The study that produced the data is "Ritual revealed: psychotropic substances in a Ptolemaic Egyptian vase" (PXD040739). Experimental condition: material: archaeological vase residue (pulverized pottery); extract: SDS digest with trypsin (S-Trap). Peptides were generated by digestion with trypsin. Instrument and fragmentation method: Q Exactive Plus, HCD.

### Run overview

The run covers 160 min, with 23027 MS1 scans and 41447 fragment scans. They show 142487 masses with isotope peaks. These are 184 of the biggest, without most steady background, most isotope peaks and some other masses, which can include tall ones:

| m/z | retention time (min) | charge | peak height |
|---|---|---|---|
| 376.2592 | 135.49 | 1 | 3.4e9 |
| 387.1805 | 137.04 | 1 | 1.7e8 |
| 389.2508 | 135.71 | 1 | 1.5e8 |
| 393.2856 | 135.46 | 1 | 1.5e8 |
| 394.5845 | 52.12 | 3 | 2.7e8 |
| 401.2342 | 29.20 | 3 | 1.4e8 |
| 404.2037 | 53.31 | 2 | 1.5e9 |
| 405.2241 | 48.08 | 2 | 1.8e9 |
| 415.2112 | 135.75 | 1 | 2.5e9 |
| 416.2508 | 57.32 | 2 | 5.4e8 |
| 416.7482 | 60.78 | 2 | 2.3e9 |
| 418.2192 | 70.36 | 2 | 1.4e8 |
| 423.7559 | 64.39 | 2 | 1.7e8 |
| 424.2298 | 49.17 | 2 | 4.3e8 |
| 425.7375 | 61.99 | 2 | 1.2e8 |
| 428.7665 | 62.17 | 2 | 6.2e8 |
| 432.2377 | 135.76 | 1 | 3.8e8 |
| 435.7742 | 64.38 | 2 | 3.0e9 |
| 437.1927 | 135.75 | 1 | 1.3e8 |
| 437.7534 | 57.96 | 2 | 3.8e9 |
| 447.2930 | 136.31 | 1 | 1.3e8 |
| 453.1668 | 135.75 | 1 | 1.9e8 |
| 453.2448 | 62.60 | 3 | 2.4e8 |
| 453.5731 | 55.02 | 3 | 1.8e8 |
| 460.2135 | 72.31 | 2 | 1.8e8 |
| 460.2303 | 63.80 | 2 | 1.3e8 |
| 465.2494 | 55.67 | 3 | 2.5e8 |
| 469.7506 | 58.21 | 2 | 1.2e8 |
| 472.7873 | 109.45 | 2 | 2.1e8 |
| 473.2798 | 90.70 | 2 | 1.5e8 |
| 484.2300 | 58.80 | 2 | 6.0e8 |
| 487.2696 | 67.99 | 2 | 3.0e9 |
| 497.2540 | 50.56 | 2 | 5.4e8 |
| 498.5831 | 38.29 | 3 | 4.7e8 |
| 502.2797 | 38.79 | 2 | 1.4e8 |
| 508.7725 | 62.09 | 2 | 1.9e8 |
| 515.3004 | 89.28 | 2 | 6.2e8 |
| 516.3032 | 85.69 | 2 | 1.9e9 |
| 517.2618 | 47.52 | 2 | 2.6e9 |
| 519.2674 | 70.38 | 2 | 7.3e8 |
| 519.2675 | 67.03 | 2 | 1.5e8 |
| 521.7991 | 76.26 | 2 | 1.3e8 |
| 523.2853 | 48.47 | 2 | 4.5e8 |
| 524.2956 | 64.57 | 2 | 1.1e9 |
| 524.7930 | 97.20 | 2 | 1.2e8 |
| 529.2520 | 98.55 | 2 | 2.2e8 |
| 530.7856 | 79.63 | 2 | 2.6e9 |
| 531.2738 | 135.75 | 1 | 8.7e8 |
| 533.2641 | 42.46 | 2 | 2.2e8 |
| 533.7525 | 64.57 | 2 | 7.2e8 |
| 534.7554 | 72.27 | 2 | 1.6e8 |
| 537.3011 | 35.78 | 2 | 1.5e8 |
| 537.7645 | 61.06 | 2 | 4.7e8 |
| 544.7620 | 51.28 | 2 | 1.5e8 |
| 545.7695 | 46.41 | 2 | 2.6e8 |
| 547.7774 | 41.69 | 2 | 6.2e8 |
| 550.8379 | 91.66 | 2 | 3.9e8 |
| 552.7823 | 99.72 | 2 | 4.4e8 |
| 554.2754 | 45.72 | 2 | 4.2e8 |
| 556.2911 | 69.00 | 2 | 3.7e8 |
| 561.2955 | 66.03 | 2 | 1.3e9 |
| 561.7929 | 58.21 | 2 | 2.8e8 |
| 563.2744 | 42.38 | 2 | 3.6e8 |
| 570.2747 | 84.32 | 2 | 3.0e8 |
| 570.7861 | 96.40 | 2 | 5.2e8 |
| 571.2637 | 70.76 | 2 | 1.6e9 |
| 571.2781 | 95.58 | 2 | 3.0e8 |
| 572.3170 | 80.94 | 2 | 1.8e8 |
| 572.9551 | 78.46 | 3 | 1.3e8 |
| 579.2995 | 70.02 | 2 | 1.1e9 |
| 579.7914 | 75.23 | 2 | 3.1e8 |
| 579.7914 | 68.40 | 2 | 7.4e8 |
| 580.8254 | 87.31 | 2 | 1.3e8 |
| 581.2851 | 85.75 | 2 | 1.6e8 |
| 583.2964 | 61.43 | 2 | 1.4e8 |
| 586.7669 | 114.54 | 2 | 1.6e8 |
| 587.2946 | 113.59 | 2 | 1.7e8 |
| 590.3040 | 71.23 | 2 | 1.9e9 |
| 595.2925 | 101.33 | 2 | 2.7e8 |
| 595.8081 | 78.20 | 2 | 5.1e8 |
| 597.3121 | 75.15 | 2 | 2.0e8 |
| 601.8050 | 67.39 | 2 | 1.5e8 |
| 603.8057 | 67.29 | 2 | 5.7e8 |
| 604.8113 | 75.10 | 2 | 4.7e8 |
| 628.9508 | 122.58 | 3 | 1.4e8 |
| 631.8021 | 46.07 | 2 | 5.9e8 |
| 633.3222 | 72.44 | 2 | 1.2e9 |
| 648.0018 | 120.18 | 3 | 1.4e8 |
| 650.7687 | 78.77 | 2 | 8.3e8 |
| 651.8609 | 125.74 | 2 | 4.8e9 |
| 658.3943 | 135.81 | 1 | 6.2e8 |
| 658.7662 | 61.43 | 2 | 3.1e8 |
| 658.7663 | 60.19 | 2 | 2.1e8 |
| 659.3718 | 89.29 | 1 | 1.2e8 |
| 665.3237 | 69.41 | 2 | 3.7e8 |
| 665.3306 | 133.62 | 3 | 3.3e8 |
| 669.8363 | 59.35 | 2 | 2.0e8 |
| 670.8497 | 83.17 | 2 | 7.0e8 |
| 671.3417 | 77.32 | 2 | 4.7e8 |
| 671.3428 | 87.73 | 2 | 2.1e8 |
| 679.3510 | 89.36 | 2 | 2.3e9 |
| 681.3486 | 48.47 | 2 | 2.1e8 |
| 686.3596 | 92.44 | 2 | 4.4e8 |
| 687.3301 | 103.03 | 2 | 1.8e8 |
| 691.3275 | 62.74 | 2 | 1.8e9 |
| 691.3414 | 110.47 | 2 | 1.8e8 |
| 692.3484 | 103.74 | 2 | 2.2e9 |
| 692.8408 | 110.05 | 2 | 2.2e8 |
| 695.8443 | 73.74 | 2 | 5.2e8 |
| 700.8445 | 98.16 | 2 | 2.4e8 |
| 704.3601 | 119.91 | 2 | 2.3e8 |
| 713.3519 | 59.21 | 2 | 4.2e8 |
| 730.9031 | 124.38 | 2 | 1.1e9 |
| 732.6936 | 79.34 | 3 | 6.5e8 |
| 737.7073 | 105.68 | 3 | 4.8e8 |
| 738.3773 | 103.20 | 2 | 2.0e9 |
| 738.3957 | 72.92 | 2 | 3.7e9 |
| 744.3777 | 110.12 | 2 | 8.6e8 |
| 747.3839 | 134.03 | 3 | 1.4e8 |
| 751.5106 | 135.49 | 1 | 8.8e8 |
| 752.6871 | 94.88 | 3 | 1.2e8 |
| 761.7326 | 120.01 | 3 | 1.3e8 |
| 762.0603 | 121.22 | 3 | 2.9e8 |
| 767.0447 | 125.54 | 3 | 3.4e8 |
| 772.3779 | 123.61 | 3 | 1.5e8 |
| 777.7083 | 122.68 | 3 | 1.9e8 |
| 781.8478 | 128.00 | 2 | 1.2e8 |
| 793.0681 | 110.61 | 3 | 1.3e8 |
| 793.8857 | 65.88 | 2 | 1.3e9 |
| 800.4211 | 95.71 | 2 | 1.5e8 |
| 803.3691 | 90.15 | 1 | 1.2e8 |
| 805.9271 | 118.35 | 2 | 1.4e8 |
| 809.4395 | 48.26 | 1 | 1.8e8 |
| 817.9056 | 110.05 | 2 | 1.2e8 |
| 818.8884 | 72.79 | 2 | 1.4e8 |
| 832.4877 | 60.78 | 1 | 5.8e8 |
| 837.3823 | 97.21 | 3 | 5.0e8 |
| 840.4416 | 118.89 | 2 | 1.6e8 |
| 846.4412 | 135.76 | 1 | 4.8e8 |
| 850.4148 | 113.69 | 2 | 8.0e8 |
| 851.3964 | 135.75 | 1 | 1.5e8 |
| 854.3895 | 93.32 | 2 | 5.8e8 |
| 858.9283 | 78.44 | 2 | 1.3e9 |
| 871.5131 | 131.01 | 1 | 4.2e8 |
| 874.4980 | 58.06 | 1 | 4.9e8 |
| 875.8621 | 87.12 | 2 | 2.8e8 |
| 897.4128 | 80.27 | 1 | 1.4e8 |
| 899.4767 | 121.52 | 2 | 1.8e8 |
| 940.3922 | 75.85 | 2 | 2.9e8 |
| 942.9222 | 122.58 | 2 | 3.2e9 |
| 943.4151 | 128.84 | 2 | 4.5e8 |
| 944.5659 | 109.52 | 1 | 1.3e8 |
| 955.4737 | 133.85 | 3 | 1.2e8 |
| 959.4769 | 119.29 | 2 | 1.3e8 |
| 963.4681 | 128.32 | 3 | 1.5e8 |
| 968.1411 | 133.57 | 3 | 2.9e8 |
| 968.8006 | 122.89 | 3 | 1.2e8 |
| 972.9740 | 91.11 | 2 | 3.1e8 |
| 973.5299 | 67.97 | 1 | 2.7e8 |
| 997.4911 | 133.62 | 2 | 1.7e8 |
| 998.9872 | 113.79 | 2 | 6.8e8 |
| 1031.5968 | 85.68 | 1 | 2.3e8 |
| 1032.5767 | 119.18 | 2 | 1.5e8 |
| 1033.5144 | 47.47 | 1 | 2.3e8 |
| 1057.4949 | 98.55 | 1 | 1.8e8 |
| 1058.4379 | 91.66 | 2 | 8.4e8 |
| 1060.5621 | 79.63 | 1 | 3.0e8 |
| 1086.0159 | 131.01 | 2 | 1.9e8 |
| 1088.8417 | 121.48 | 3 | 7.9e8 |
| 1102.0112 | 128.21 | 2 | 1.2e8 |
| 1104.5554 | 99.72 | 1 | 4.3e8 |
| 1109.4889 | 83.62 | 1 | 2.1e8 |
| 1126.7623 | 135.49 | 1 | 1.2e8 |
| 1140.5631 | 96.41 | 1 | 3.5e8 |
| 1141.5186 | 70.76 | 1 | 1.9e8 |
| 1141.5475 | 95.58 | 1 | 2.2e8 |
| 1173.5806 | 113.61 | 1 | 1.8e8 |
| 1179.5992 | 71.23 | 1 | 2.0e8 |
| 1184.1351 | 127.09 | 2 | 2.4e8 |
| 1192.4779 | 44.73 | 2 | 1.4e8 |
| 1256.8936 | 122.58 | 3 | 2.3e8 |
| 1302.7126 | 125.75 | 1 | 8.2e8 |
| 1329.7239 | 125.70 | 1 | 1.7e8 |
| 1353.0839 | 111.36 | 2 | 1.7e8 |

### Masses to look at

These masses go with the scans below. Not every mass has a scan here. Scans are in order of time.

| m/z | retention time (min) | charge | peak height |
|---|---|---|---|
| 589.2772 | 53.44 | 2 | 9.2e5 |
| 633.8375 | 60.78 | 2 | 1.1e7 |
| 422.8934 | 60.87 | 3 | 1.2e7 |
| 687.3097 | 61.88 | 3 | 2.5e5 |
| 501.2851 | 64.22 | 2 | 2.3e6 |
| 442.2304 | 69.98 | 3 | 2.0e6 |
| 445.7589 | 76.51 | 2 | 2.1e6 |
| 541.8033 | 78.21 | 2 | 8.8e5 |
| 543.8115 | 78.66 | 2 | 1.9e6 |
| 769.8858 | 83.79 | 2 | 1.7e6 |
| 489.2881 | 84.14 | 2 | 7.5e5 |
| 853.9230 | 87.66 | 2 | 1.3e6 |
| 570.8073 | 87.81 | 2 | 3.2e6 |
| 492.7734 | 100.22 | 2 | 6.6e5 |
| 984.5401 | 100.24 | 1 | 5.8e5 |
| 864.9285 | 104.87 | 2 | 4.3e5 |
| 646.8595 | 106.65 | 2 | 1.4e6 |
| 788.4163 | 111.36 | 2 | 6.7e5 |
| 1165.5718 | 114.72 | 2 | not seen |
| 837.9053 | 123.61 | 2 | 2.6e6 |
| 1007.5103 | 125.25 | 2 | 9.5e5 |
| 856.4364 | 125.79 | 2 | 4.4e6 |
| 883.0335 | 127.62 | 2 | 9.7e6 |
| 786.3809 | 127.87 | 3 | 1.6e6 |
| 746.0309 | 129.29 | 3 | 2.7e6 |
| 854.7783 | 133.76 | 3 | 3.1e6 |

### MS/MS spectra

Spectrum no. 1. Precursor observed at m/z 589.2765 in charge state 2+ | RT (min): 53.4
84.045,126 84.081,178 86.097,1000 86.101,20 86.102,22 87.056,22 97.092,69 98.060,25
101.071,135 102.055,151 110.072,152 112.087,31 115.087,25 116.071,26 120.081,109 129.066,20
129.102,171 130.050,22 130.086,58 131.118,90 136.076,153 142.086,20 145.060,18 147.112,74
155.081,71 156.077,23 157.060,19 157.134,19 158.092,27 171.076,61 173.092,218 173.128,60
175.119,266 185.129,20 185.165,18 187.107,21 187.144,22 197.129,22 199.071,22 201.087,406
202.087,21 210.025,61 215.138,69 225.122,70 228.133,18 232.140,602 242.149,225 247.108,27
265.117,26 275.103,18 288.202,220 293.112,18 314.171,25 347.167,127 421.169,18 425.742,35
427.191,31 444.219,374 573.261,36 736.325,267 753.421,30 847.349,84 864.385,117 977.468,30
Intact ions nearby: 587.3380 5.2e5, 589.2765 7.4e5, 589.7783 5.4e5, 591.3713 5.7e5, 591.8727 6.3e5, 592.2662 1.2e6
Fragment matches:
- y1, 175.119
- y2, 232.140
- y3, 347.167
- y4, 444.219
- y5, 573.261
- y6, 736.325
- y7, 864.385
- y8, 977.468
- b2, 201.087
- b3, 314.171
- y1-NH3, 158.092
- y4-NH3, 427.191
- y7-NH3, 847.349
- a2, 173.092
- int IQ, 242.149
- int YE-CO, 265.117
- int YE-H2O, 275.103
- int YE, 293.112
- int QYE, 421.169
- Imm-E-H2O, 84.045
- Imm-L/I, 86.097
- Imm-Q, 101.071
- Imm-E, 102.055
- Imm-R-NH3, 112.087
- Imm-Y, 136.076
- b2 M+1, 202.087
Matches:
#1 AEIQYEPN(deam)GR	firm

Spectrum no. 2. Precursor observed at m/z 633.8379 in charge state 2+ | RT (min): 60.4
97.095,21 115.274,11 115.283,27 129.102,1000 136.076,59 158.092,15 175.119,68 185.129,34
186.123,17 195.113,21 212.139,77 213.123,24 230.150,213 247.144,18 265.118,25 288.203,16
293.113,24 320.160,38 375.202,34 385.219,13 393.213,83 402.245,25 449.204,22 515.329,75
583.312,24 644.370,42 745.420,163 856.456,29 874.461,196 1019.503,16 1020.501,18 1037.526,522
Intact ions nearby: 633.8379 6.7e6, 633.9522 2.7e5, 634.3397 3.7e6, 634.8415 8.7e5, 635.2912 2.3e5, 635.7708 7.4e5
Fragment matches:
- y1, 175.119
- y2, 288.203
- y3, 402.245
- y4, 515.329
- y5, 644.370
- y6, 745.420
- y7, 874.461
- y8, 1037.526
- y9++, 583.312
- b2, 230.150
- b3, 393.213
- y1-NH3, 158.092
- y3-NH3, 385.219
- y7-H2O, 856.456
- y8-NH3, 1020.501
- b2-H2O, 212.139
- b2-NH3, 213.123
- b3-H2O, 375.202
- int YE-CO, 265.118
- int YE, 293.113
- Imm-Y, 136.076
Matches:
#1 TKYETELNLR	firm

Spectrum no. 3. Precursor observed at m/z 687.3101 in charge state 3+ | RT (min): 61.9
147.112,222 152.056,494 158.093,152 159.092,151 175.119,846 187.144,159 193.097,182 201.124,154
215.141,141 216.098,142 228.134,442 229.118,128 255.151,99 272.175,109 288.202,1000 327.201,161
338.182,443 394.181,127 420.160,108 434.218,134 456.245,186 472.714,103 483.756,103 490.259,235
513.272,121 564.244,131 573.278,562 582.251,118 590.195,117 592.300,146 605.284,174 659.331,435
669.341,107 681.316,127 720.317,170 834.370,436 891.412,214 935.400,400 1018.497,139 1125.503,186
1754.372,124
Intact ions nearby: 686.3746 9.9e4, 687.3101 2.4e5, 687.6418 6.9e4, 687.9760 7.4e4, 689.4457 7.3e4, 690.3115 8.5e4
Fragment matches:
- y1, 175.119
- y2, 288.202
- y4, 490.259
- y5, 605.284
- y6, 720.317
- y7, 834.370
- y8, 935.400
- b3, 434.218
- b8, 891.412
- b10, 1125.503
- y1-NH3, 158.093
- p-H2O+++, 681.316
- int SI, 201.124
- int TN, 216.098
Matches:
#1 NYRPM(ox)GVGYATNDDS(fo)SIR	tentative
#2 NYRPM(ox)GVGYATNDDSS(fo)IR	tentative
Localization is not certain.

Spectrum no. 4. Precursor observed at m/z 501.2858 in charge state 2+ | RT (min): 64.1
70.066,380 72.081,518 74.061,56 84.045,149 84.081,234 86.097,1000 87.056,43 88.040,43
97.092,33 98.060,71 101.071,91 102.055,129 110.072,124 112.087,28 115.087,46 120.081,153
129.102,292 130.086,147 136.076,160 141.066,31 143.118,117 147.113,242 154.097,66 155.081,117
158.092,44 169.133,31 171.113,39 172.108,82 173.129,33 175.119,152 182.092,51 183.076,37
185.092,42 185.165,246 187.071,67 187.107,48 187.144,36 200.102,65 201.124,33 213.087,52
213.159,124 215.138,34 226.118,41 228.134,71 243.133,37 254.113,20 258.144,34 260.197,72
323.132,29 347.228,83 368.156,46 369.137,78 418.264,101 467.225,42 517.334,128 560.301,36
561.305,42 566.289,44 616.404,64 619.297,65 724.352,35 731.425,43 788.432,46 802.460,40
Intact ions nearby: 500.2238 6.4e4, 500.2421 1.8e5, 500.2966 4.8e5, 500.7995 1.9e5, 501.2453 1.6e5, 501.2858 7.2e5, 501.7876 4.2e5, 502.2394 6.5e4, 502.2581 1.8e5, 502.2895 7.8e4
Fragment matches:
- y1, 147.113
- y2, 260.197
- y3, 347.228
- y4, 418.264
- y5, 517.334
- y6, 616.404
- y7, 731.425
- y8, 802.460
- b2, 200.102
- y1-H2O, 129.102
- y1-NH3, 130.086
- b2-H2O, 182.092
- b2-NH3, 183.076
- b3-NH3, 254.113
- b4-H2O, 368.156
- b4-NH3, 369.137
- b5-H2O, 467.225
- b6-H2O, 566.289
- a1, 101.071
- a2, 172.108
- int VA-CO, 143.118
- int VA, 171.113
- int SL-CO, 173.129
- int AD, 187.071
- int SL, 201.124
- int VAS, 258.144
- Imm-V, 72.081
- Imm-Q-NH3, 84.045
- Imm-K-NH3, 84.081
- Imm-L/I, 86.097
- Imm-D, 88.040
Matches:
#1 QAADVVASLK	firm

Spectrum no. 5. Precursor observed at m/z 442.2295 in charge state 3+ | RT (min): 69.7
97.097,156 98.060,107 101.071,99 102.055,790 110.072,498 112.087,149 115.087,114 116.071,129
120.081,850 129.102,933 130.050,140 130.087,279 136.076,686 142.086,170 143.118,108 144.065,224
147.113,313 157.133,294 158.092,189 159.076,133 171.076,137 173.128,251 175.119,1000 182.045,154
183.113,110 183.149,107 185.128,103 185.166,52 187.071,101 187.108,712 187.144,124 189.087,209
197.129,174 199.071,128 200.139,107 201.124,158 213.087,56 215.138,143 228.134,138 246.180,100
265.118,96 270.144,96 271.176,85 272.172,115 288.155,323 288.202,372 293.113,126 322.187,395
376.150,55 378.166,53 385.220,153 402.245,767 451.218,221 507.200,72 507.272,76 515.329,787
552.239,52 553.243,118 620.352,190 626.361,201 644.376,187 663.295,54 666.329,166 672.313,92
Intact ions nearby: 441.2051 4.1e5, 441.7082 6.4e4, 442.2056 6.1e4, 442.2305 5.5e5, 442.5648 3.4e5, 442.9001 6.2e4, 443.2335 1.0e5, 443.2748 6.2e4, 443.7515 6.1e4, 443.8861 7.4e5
Compared with scan 2, this peptide measures about 58.01 Da heavier. Recurring here: that scan's y1, y2, y3, y4 and y5. Moved by the same mass: scan 2's b2 to 288.155, b3 to 451.218.
Fragment matches:
- y1, 175.119
- y2, 288.202
- y3, 402.245
- y4, 515.329
- y5, 644.376
- b2, 288.155
- b3, 451.218
- y1-NH3, 158.092
- y2-NH3, 271.176
- y3-NH3, 385.220
- y5-H2O, 626.361
- b2-H2O, 270.144
- b5-H2O, 663.295
- Imm-E, 102.055
- Imm-R-NH3, 112.087
- Imm-Y, 136.076
Matches:
#1 TK(cm)YETELNLR	fair

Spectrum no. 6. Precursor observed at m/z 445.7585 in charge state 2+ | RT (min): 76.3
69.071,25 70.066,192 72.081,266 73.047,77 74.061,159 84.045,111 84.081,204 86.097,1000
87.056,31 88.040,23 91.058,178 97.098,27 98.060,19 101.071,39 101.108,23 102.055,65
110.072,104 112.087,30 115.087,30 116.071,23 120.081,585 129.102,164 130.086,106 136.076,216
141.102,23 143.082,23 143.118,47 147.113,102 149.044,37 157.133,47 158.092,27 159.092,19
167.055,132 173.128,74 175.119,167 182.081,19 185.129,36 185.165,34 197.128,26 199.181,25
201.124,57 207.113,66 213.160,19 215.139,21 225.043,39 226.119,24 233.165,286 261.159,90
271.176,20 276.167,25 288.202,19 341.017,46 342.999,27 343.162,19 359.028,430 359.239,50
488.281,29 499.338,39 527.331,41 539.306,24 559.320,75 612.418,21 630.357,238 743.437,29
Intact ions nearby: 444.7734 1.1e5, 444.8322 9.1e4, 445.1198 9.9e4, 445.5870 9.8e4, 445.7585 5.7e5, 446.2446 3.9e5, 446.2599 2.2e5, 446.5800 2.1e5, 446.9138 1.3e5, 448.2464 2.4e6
Fragment matches:
- y1, 175.119
- y2, 288.202
- y3, 359.239
- y4, 488.281
- y5, 559.320
- y6, 630.357
- y7, 743.437
- b2, 261.159
- y1-NH3, 158.092
- y2-NH3, 271.176
- a2, 233.165
- int AA-CO, 115.087
- int AA, 143.082
- int LA-CO, 157.133
- int LA, 185.129
- int AAEA, 343.162
- Imm-E-H2O, 84.045
- Imm-L/I, 86.097
- Imm-E, 102.055
- Imm-R-NH3, 112.087
- Imm-F, 120.081
Matches:
#1 FLAAEALR	good
#2 FLAEAAIR	speculative
More than one peptide fits the precursor and some of the fragments.

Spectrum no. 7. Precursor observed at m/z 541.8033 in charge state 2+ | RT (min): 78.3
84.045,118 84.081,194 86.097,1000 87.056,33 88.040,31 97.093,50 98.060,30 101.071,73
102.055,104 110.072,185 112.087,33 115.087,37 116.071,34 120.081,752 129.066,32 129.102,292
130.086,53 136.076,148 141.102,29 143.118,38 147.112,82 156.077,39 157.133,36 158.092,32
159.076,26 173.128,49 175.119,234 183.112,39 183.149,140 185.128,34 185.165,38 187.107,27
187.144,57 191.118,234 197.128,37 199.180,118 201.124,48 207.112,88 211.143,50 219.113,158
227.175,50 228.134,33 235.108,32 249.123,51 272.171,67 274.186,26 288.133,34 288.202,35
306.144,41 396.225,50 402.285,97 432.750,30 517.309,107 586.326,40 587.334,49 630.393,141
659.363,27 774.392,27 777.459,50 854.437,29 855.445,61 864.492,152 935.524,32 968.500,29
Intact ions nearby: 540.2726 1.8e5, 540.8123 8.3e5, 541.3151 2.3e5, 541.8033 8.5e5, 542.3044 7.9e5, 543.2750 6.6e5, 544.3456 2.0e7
Fragment matches:
- y1, 175.119
- y2, 274.186
- y3, 402.285
- y4, 517.309
- y5, 630.393
- y6, 777.459
- y7, 864.492
- y7++, 432.750
- y8, 935.524
- b2, 219.113
- b3, 306.144
- y1-NH3, 158.092
- b3-H2O, 288.133
- a2, 191.118
- int AS, 159.076
- int SF-CO, 207.112
- int SF, 235.108
- Imm-K-NH3, 84.081
- Imm-L/I, 86.097
- Imm-D, 88.040
- Imm-R-NH3, 112.087
- Imm-F, 120.081
Matches:
#1 FASFIDKVR	firm

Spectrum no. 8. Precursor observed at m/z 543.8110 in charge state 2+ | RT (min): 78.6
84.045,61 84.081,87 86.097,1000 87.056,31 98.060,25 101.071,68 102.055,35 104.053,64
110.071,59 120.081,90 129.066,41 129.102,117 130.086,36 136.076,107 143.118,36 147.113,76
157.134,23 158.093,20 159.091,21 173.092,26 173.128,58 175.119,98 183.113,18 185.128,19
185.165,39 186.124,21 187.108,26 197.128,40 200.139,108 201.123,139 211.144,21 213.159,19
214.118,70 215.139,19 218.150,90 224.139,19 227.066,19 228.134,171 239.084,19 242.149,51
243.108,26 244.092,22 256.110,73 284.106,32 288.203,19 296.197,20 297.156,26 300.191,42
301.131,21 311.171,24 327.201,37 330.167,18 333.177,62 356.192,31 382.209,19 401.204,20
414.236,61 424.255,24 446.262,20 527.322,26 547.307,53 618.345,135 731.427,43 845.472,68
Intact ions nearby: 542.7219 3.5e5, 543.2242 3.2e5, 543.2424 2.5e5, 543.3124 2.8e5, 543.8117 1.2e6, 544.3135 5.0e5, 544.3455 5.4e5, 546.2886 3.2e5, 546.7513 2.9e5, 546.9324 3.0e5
Fragment matches:
- y1, 147.113
- y2, 218.150
- y3, 333.177
- y4, 446.262
- y5, 547.307
- y6, 618.345
- y7, 731.427
- y8, 845.472
- b2, 129.066
- b3, 242.149
- b4, 356.192
- y1-H2O, 129.102
- y1-NH3, 130.086
- y2-H2O, 200.139
- y2-NH3, 201.123
- y8-H2O++, 414.236
- b3-H2O, 224.139
- a2, 101.071
- int AI-CO, 157.134
- int AT, 173.092
- int AI, 185.128
- int TI-H2O, 197.128
- int TI, 215.139
- int IN, 228.134
- int TID, 330.167
- int ATID, 401.204
- Imm-K-NH3, 84.081
- Imm-L/I, 86.097
- Imm-N, 87.056
Matches:
#1 GAINIATIDAK	firm

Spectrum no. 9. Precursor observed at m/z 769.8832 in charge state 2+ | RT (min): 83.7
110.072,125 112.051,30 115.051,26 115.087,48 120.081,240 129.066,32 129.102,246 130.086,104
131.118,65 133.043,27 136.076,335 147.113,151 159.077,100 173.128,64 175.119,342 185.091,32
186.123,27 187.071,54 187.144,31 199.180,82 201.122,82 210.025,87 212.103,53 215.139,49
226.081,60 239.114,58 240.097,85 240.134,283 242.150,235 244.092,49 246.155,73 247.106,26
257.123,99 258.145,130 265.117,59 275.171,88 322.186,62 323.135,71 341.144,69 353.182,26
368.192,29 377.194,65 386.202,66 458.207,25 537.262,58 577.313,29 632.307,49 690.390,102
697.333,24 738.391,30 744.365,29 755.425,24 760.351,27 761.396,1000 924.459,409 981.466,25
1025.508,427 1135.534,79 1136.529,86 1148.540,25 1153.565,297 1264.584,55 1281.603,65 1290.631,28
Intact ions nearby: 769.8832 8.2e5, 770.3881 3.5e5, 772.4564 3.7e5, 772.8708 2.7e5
Fragment matches:
- y1, 175.119
- y2, 246.155
- y3, 377.194
- y5, 577.313
- y7, 761.396
- y8, 924.459
- y9, 1025.508
- y10, 1153.565
- b3, 258.145
- b4, 386.202
- y7-NH3, 744.365
- y10-NH3, 1136.529
- y11-NH3, 1264.584
- y11-H2O++, 632.307
- b3-H2O, 240.134
- b4-H2O, 368.192
- int SL-CO, 173.128
- int PS, 185.091
- int SL, 201.122
- int LQ, 242.150
- int TY-H2O, 247.106
- int QQ, 257.123
- int TY, 265.117
- Imm-Y, 136.076
Matches:
#1 GSLQQTYPSSLMAR	firm

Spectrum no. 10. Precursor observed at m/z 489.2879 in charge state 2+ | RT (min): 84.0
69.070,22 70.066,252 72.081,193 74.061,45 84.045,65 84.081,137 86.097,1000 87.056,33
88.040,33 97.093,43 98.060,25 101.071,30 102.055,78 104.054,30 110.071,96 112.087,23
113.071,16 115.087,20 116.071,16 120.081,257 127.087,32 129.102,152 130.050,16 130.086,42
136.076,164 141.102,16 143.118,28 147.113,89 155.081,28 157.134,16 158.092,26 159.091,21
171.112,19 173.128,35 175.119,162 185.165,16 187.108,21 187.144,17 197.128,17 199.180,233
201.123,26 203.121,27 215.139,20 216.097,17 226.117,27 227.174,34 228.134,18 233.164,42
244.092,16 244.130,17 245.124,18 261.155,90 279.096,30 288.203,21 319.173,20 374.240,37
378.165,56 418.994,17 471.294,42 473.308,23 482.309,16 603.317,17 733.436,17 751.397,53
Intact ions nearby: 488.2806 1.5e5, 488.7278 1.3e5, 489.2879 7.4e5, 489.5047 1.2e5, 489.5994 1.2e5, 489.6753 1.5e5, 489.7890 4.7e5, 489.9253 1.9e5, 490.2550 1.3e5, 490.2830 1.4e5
Fragment matches: none made
Matches: no peptide assigned

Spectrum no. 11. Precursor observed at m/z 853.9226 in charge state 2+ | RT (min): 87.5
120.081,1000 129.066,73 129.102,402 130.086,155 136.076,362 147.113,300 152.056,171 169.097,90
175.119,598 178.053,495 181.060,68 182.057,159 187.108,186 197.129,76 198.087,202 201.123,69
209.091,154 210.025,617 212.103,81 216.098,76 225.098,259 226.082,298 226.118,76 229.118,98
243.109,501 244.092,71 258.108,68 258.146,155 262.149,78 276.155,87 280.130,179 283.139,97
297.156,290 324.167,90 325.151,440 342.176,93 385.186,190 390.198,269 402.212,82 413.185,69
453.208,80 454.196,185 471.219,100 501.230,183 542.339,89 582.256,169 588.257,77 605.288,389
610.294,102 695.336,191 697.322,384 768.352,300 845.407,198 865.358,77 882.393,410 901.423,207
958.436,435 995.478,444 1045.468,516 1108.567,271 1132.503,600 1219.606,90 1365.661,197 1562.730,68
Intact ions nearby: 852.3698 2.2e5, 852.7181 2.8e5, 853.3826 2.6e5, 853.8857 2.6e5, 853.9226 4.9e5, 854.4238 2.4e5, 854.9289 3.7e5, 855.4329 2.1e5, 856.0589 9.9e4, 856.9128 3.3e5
Fragment matches:
- y1, 147.113
- y2, 276.155
- y3, 390.198
- y5, 605.288
- y6, 768.352
- y7, 882.393
- y8, 995.478
- y9, 1108.567
- y11, 1365.661
- b2, 243.109
- b3, 342.176
- b4, 471.219
- y1-H2O, 129.102
- y1-NH3, 130.086
- y2-H2O, 258.146
- y4-NH3, 501.230
- y5-NH3, 588.257
- b2-H2O, 225.098
- b2-NH3, 226.082
- b3-H2O, 324.167
- b3-NH3, 325.151
- b4-H2O, 453.208
- b4-NH3, 454.196
- b5-NH3, 582.256
- b6-NH3, 695.336
- p-NH3++, 845.407
- int SQ-H2O, 198.087
- int VE-CO, 201.123
- int SQ, 216.098
- int VE, 229.118
- int NE, 244.092
- int EQ, 258.108
- Imm-Y, 136.076
Matches:
#1 QNVEQLLNYSQNEK	firm

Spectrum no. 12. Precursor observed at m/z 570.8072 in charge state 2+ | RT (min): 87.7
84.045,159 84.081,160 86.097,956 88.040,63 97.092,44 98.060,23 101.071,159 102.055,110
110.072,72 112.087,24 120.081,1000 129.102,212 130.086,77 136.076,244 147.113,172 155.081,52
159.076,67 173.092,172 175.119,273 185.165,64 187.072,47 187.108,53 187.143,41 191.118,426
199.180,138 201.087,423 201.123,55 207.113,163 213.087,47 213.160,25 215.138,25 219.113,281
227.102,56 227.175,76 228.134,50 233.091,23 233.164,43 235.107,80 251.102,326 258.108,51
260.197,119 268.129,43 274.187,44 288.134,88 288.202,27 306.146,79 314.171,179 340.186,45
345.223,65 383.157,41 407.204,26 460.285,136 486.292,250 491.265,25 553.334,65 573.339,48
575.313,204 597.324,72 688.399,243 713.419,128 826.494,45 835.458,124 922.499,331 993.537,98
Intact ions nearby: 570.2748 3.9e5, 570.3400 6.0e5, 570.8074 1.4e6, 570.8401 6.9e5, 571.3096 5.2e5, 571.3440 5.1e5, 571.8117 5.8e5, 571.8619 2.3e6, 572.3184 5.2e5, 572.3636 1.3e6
Against scan 7, this peptide measures about 58.01 Da heavier. The peaks in common include that scan's b2, b3, y1 and y2. Shifted by that mass: that scan's y3 to 460.285, y4 to 575.313, y5 to 688.399, y7 to 922.499, y8 to 993.537.
Fragment matches:
- y1, 175.119
- y2, 274.187
- y3, 460.285
- y4, 575.313
- y5, 688.399
- y7, 922.499
- y8, 993.537
- b2, 219.113
- b3, 306.146
- b3-H2O, 288.134
- a2, 191.118
- int AS, 159.076
- int SF-CO, 207.113
- int SF, 235.107
- Imm-L/I, 86.097
- Imm-D, 88.040
- Imm-R-NH3, 112.087
- Imm-F, 120.081
Matches:
#1 FASFIDK(cm)VR	fair

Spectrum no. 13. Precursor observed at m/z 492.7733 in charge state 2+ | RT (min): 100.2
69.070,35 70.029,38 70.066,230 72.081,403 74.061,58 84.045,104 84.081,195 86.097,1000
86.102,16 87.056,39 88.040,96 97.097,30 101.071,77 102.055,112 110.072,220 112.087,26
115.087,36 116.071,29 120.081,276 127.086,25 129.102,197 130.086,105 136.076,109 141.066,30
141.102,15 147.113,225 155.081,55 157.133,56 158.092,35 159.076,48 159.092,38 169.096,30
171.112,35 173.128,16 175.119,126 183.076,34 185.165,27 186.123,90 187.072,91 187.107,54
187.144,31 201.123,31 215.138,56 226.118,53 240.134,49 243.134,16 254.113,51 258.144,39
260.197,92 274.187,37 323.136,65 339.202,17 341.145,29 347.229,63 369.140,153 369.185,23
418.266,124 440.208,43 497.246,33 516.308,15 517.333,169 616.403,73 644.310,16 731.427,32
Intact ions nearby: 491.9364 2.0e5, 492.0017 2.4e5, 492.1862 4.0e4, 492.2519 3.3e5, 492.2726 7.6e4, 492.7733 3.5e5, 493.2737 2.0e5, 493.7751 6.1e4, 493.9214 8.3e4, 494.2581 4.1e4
Against scan 4, the neutral mass is about 17.02 Da lighter. Recurring here: scan 4's y1, y2, y3, y4, y5, y6 and y7. Shifted by that mass: scan 4's b2 to 183.076.
Fragment matches:
- y1, 147.113
- y2, 260.197
- y3, 347.229
- y4, 418.266
- y5, 517.333
- y6, 616.403
- y7, 731.427
- b2, 183.076
- b3, 254.113
- b4, 369.140
- y1-H2O, 129.102
- y1-NH3, 130.086
- a1, 84.045
- a2, 155.081
- a3, 226.118
- a4, 341.145
- int AS-H2O, 141.066
- int AS, 159.076
- int VA, 171.112
- int SL-CO, 173.128
- int AD, 187.072
- int SL, 201.123
- int VAS-H2O, 240.134
- int VAS, 258.144
- Imm-V, 72.081
- Imm-K-NH3, 84.081
- Imm-L/I, 86.097
- Imm-D, 88.040
- Imm-Q, 101.071
Matches:
#1 (pyro)-QAADVVASLK	firm

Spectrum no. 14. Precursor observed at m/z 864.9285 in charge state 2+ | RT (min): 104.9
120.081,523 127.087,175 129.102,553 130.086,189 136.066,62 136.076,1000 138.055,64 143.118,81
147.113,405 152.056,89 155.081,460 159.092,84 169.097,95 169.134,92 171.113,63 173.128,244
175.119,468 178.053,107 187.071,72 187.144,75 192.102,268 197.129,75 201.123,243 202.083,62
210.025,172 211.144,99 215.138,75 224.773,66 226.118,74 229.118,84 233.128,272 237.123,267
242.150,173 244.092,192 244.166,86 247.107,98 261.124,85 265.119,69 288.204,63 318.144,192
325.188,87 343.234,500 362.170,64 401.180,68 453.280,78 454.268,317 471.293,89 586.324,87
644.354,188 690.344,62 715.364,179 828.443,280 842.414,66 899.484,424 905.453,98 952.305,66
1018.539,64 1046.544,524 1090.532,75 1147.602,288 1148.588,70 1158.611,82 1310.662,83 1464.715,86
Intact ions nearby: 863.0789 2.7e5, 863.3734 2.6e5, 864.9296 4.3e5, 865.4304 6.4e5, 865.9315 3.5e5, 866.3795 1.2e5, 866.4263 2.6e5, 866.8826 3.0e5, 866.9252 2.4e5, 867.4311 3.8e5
Fragment matches:
- y1, 147.113
- y3, 343.234
- y4, 471.293
- y5, 586.324
- y6, 715.364
- y7, 828.443
- y8, 899.484
- y9, 1046.544
- y10, 1147.602
- y11, 1310.662
- b2, 265.119
- y1-H2O, 129.102
- y1-NH3, 130.086
- y4-H2O, 453.280
- y4-NH3, 454.268
- b2-H2O, 247.107
- b4-H2O, 401.180
- a2, 237.123
- int GP-CO, 127.087
- int GP, 155.081
- int PV-CO, 169.134
- int PV, 197.129
- int QP, 226.118
- int PY-CO, 233.128
- int DQ, 244.092
- int PY, 261.124
- int GPY, 318.144
- int QPV, 325.188
- int PYT, 362.170
- Imm-F, 120.081
- Imm-Y, 136.076
Matches:
#1 YTGPYTFALEDQPVK	firm

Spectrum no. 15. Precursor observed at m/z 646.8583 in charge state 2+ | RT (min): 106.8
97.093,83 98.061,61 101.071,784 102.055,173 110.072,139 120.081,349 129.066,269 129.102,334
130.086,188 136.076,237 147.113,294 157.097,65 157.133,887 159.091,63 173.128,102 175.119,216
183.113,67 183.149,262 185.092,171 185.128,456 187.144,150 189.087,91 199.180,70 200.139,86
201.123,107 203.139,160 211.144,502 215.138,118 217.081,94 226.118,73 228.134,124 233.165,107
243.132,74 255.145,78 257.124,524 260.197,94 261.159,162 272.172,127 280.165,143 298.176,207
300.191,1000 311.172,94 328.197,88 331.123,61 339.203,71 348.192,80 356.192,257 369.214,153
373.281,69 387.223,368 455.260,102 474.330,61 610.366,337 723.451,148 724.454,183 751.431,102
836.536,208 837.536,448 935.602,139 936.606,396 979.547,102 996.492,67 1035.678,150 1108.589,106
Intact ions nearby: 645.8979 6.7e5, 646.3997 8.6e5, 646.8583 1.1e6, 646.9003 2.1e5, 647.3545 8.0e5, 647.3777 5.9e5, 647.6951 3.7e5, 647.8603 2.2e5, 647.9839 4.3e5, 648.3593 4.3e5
Fragment matches:
- y1, 147.113
- y2, 260.197
- y3, 373.281
- y4, 474.330
- y6, 751.431
- y9, 1108.589
- b2, 185.128
- y1-H2O, 129.102
- y1-NH3, 130.086
- a2, 157.133
- Imm-E, 102.055
- Imm-Y, 136.076
Matches:
#1 ALDELNYTLIK	firm

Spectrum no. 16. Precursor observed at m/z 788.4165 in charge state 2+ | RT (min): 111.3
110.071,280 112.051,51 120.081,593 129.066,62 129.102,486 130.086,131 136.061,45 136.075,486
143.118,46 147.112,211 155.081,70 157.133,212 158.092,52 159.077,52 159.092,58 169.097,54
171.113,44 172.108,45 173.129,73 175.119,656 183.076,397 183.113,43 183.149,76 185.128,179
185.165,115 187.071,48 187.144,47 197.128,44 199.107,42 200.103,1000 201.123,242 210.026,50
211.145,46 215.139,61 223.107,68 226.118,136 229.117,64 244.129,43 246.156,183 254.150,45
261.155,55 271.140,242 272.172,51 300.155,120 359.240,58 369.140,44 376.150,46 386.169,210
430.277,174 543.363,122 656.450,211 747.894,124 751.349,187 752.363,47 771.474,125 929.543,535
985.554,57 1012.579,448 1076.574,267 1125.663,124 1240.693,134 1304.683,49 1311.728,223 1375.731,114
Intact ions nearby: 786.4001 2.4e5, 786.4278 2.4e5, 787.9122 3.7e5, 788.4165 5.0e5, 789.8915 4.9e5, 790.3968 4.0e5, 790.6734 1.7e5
Fragment matches:
- y1, 175.119
- y2, 246.156
- y3, 359.240
- y4, 430.277
- y5, 543.363
- y6, 656.450
- y7, 771.474
- y9, 929.543
- y10, 1076.574
- y12, 1304.683
- y13, 1375.731
- b2, 200.103
- b3, 271.140
- b4, 386.169
- y1-NH3, 158.092
- y10-CH4SO, 1012.579
- y11-CH4SO, 1125.663
- y12-CH4SO, 1240.693
- y13-CH4SO, 1311.728
- b2-NH3, 183.076
- b4-NH3, 369.140
- a2, 172.108
- int LA-CO, 157.133
- int GT, 159.077
- int LA, 185.128
- int AD, 187.071
- int DI-CO, 201.123
- int DI, 229.117
- int ADI, 300.155
Matches:
#1 AQADIM(ox)GTDLLAIAR as its M+1 isotope	firm

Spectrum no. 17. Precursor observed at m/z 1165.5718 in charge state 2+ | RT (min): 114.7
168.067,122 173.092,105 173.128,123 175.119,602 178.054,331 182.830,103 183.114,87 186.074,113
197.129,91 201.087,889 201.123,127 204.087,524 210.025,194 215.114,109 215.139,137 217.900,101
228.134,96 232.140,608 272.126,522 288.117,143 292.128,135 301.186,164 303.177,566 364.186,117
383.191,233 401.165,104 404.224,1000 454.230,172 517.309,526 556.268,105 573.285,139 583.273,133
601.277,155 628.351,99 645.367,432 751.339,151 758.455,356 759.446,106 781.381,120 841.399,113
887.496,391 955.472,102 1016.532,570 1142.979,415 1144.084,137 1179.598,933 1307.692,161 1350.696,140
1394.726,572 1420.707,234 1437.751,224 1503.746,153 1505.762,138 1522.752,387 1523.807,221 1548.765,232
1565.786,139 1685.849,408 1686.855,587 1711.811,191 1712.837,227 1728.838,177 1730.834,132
Fragment matches:
- y1, 175.119
- y2, 232.140
- y3, 303.177
- y4, 404.224
- y5, 517.309
- y6, 645.367
- y7, 758.455
- y8, 887.496
- y9, 1016.532
- y10, 1179.598
- y11, 1307.692
- y2-NH3, 215.114
- a3, 288.117
- int AEA, 272.126
- int EAEA, 401.165
Matches:
#1 DEAEALYQTKYQ(deam)ELQITAGR as its M+2 isotope	good

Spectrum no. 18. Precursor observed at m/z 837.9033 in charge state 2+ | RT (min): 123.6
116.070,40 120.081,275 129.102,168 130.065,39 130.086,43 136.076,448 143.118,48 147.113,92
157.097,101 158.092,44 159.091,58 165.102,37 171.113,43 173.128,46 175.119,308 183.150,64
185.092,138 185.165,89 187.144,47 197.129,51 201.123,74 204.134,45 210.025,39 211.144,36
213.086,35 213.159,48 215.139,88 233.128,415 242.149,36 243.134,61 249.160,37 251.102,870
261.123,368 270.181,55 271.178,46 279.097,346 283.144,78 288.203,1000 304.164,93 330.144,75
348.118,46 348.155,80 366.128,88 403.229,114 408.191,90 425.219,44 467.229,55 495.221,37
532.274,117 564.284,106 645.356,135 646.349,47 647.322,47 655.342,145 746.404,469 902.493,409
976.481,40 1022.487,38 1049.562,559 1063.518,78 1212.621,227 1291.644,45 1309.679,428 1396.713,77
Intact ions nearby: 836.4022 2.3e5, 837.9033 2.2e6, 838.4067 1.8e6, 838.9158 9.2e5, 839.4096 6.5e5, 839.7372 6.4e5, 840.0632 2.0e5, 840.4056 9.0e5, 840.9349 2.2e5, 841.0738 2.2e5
Fragment matches:
- y1, 175.119
- y2, 288.203
- y3, 403.229
- y4, 532.274
- y5, 645.356
- y6, 746.404
- y7, 902.493
- y8, 1049.562
- y9, 1212.621
- y10, 1309.679
- y10++, 655.342
- y11, 1396.713
- b2, 279.097
- b3, 366.128
- y1-NH3, 158.092
- y2-NH3, 271.178
- b3-H2O, 348.118
- a2, 251.102
- int SP-CO, 157.097
- int SP, 185.092
- int TI-CO, 187.144
- int TI-H2O, 197.129
- int TI, 215.139
- int PY-CO, 233.128
- int IE, 243.134
- int PY, 261.123
- int FK(fo), 304.164
- int YSP-H2O, 330.144
- int YSP, 348.155
- int PYF, 408.191
- int YFK(fo), 467.229
- int SPYF, 495.221
- int PYFK(fo), 564.284
- Imm-F, 120.081
- Imm-Y, 136.076
Matches:
#1 DYSPYFK(fo)TIEDLR	good

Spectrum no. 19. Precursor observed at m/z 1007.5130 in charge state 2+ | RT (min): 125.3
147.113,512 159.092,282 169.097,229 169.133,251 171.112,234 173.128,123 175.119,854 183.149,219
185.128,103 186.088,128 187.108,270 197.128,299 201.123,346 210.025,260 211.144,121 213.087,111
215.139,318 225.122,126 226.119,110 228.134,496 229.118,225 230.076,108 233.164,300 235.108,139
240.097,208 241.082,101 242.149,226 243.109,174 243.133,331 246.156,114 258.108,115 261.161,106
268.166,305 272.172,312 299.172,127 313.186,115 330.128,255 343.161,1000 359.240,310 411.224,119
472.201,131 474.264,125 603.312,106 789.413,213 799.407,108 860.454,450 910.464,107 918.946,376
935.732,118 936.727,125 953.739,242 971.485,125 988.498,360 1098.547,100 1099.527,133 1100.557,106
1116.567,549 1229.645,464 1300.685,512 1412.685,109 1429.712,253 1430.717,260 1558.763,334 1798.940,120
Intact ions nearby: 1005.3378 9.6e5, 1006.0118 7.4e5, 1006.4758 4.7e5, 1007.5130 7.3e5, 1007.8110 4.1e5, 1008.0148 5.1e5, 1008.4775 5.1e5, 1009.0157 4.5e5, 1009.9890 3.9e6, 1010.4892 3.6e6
Fragment matches:
- y1, 175.119
- y2, 246.156
- y3, 359.240
- y4, 474.264
- y5, 603.312
- y6, 789.413
- y7, 860.454
- y8, 988.498
- y9, 1116.567
- y10, 1229.645
- y11, 1300.685
- y12, 1429.712
- y13, 1558.763
- b2, 228.134
- b3, 343.161
- y8-NH3, 971.485
- y9-H2O, 1098.547
- y9-NH3, 1099.527
- y12-NH3, 1412.685
- int AL, 185.128
- int DL-CO, 201.123
- int LE-CO, 215.139
- int LE-H2O, 225.122
- int DL, 229.118
- int ND, 230.076
- int LQ, 242.149
- int LE, 243.133
- int ALQ, 313.186
- int EEA, 330.128
- int NDLE, 472.201
- y12 M+1, 1430.717
Matches:
#1 LNDLEEALQQAK(cm)EDLAR	fair

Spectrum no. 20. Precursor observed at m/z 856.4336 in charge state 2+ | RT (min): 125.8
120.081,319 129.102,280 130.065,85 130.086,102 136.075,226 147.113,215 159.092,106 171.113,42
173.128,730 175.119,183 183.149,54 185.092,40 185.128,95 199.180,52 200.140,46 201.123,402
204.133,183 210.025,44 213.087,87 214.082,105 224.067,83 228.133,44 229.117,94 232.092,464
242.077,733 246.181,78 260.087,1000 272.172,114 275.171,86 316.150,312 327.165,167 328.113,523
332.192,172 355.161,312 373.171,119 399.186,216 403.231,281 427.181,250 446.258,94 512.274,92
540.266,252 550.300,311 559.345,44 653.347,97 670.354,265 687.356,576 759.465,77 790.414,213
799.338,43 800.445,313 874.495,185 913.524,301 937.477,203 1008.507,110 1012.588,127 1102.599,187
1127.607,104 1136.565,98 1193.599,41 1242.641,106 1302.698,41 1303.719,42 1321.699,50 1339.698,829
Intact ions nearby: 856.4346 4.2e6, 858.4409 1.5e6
Fragment matches:
- y1, 147.113
- y2, 204.133
- y3, 275.171
- y4, 332.192
- y5, 403.231
- y6, 550.300
- y7, 687.356
- y8, 800.445
- y9, 913.524
- y10, 1012.588
- y11, 1127.607
- y12, 1242.641
- y13, 1339.698
- y13++, 670.354
- b3, 260.087
- b4, 373.171
- b8, 799.338
- y1-H2O, 129.102
- y1-NH3, 130.086
- y13-H2O, 1321.699
- y16-NH3++, 790.414
- b3-H2O, 242.077
- b4-H2O, 355.161
- a3, 232.092
- int SL-CO, 173.128
- int PD-CO, 185.092
- int SL, 201.123
- int PD, 213.087
- int PDD, 328.113
- int PDDV, 427.181
- int PDDVL, 540.266
- int PDDVLL, 653.347
- Imm-F, 120.081
Matches:
#1 (fo)-SGSLPDDVLLHFAGAGK	fair
#2 SGS(fo)LPDDVLLHFAGAGK	speculative
#3 S(fo)GSLPDDVLLHFAGAGK	speculative
Localization is not certain.

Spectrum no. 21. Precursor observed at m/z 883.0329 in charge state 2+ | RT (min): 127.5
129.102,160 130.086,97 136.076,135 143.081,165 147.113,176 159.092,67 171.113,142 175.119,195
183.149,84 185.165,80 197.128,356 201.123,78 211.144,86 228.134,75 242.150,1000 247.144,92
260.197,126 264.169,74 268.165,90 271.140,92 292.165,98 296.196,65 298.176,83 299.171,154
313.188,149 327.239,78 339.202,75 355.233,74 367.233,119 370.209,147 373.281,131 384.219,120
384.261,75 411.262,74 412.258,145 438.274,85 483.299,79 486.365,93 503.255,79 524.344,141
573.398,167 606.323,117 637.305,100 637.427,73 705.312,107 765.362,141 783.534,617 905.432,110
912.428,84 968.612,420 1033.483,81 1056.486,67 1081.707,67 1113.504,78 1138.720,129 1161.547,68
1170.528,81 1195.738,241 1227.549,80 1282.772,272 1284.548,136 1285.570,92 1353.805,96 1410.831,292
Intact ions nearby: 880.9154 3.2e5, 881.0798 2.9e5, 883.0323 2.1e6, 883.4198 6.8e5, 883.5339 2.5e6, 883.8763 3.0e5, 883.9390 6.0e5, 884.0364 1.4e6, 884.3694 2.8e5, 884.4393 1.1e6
Fragment matches:
- y1, 147.113
- y2, 260.197
- y3, 373.281
- y4, 486.365
- y5, 573.398
- y7, 783.534
- y9, 968.612
- y10, 1081.707
- y11, 1138.720
- y12, 1195.738
- y13, 1282.772
- y14, 1353.805
- y15, 1410.831
- b2, 143.081
- b3, 242.150
- b4, 355.233
- b5, 412.258
- y1-H2O, 129.102
- y1-NH3, 130.086
- a4, 327.239
- a5, 384.261
- int AV, 171.113
- int PL-CO, 183.149
- int LS, 201.123
- int PL, 211.144
- int GGI, 228.134
- int PLS, 298.176
- int IGQ, 299.171
- int QPL, 339.202
- int PLSL, 411.262
- int PLSLL, 524.344
- int PLSLLL, 637.427
Matches:
#1 AAVLGASGGIGQPLSLLLK	firm
Likely interfering peptide: FSSC(cam)GGGGGSFGAGGGFGSR (2+, m/z 883.37): y1 175.119, y7 637.305, y9 765.362, y10 912.428, y12 1056.486, y13 1113.504, y14 1170.528, y15 1227.549

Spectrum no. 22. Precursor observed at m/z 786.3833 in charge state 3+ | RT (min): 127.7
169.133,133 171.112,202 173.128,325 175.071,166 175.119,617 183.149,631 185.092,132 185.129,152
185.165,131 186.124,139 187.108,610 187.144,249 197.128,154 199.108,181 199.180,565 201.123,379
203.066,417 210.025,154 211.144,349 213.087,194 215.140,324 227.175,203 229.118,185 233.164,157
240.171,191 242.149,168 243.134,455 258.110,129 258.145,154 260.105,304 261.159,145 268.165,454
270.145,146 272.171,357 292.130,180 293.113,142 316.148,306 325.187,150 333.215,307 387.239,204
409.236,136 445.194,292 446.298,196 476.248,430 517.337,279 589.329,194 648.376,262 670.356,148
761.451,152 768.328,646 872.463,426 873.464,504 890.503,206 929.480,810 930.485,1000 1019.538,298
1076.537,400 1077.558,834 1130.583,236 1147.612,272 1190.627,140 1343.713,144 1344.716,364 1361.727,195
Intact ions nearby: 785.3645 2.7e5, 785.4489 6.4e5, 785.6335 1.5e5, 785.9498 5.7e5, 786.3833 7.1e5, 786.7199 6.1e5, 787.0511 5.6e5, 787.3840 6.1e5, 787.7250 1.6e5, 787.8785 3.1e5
Fragment matches:
- y2, 333.215
- y3, 446.298
- y4, 517.337
- y5, 648.376
- y6, 761.451
- y7, 890.503
- y8, 1019.538
- y9, 1147.612
- y11, 1361.727
- b2, 203.066
- b3, 316.148
- b4, 445.194
- y3-NH3++, 215.140
- y7-NH3, 873.464
- y9-NH3, 1130.583
- y11-H2O, 1343.713
- y11-NH3, 1344.716
- a2, 175.071
Matches:
#1 SDLEMQYETLQEELMALK(cm)K	tentative
#2 SDLEMQYETLQEELMALKK(cm)	speculative
Localization is not certain.

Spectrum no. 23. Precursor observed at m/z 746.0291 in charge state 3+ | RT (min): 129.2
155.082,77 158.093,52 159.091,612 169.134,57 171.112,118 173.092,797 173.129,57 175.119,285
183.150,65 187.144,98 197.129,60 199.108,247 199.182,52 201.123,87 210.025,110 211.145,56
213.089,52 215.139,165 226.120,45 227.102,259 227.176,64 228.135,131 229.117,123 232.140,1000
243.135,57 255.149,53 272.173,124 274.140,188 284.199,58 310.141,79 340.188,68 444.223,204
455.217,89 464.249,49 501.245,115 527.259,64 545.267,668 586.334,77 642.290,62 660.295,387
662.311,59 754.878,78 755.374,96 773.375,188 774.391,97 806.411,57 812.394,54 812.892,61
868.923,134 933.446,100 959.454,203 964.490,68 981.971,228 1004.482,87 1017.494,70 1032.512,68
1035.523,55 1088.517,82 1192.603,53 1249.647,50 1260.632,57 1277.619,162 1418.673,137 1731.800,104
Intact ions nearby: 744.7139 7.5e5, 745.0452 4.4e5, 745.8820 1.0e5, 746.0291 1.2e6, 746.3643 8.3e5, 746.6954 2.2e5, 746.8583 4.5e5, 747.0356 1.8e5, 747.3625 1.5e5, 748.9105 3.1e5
Fragment matches:
- y1, 175.119
- y2, 232.140
- y4, 444.223
- y5, 545.267
- y6, 660.295
- y7, 773.375
- y8, 959.454
- y13++, 754.878
- y14++, 812.394
- y15++, 868.923
- y16++, 933.446
- y17++, 981.971
- y18++, 1032.512
- b2, 173.092
- b3, 274.140
- b12, 1277.619
- y1-NH3, 158.093
- y5-H2O, 527.259
- y6-H2O, 642.290
- y7-H2O, 755.374
- b2-H2O, 155.082
- int TP-CO, 171.112
- int TL-CO, 187.144
- int TL-H2O, 197.129
- int TP, 199.108
- int ID-CO, 201.123
- int PD, 213.089
- int TL, 215.139
- int PE, 227.102
- int ID, 229.117
- int EI, 243.135
- int PEI, 340.188
- int PEID, 455.217
- Imm-W, 159.091
- y14++ M+1, 812.892
Matches:
#1 TATPEIDLATLEWIDTPDGR plus a sodium ion in place of a proton (+21.982 Da), site not determined	good

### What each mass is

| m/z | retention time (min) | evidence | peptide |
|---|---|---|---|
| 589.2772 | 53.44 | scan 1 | AEIQYEPN(deam)GR |
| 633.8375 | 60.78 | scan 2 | TKYETELNLR |
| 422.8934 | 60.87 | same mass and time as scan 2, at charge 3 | TKYETELNLR |
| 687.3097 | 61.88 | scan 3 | NYRPM(ox)GVGYATNDDS(fo)SIR (site uncertain) |
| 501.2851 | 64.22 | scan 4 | QAADVVASLK |
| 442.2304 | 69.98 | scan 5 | TK(cm)YETELNLR (uncertain) |
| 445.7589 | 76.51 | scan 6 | FLAAEALR |
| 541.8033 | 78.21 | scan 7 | FASFIDKVR |
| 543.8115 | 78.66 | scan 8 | GAINIATIDAK |
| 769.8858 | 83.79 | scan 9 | GSLQQTYPSSLMAR |
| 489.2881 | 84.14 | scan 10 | unknown |
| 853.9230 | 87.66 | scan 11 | QNVEQLLNYSQNEK |
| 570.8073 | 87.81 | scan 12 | FASFIDK(cm)VR (uncertain) |
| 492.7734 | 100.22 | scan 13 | (pyro)-QAADVVASLK |
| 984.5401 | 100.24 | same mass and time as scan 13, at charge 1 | (pyro)-QAADVVASLK |
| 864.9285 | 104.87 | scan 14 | YTGPYTFALEDQPVK |
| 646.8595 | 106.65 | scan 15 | ALDELNYTLIK |
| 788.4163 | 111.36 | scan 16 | AQADIM(ox)GTDLLAIAR as its M+1 isotope |
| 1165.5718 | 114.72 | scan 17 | DEAEALYQTKYQ(deam)ELQITAGR as its M+2 isotope |
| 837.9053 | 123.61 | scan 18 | DYSPYFK(fo)TIEDLR |
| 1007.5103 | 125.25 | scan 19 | LNDLEEALQQAK(cm)EDLAR (uncertain) |
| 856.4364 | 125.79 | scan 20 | (fo)-SGSLPDDVLLHFAGAGK (site uncertain) |
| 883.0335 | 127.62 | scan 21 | AAVLGASGGIGQPLSLLLK |
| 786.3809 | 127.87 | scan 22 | SDLEMQYETLQEELMALK(cm)K (only a guess) |
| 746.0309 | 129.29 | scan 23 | TATPEIDLATLEWIDTPDGR + a sodium ion in place of a proton (+21.982 Da) (site open) |
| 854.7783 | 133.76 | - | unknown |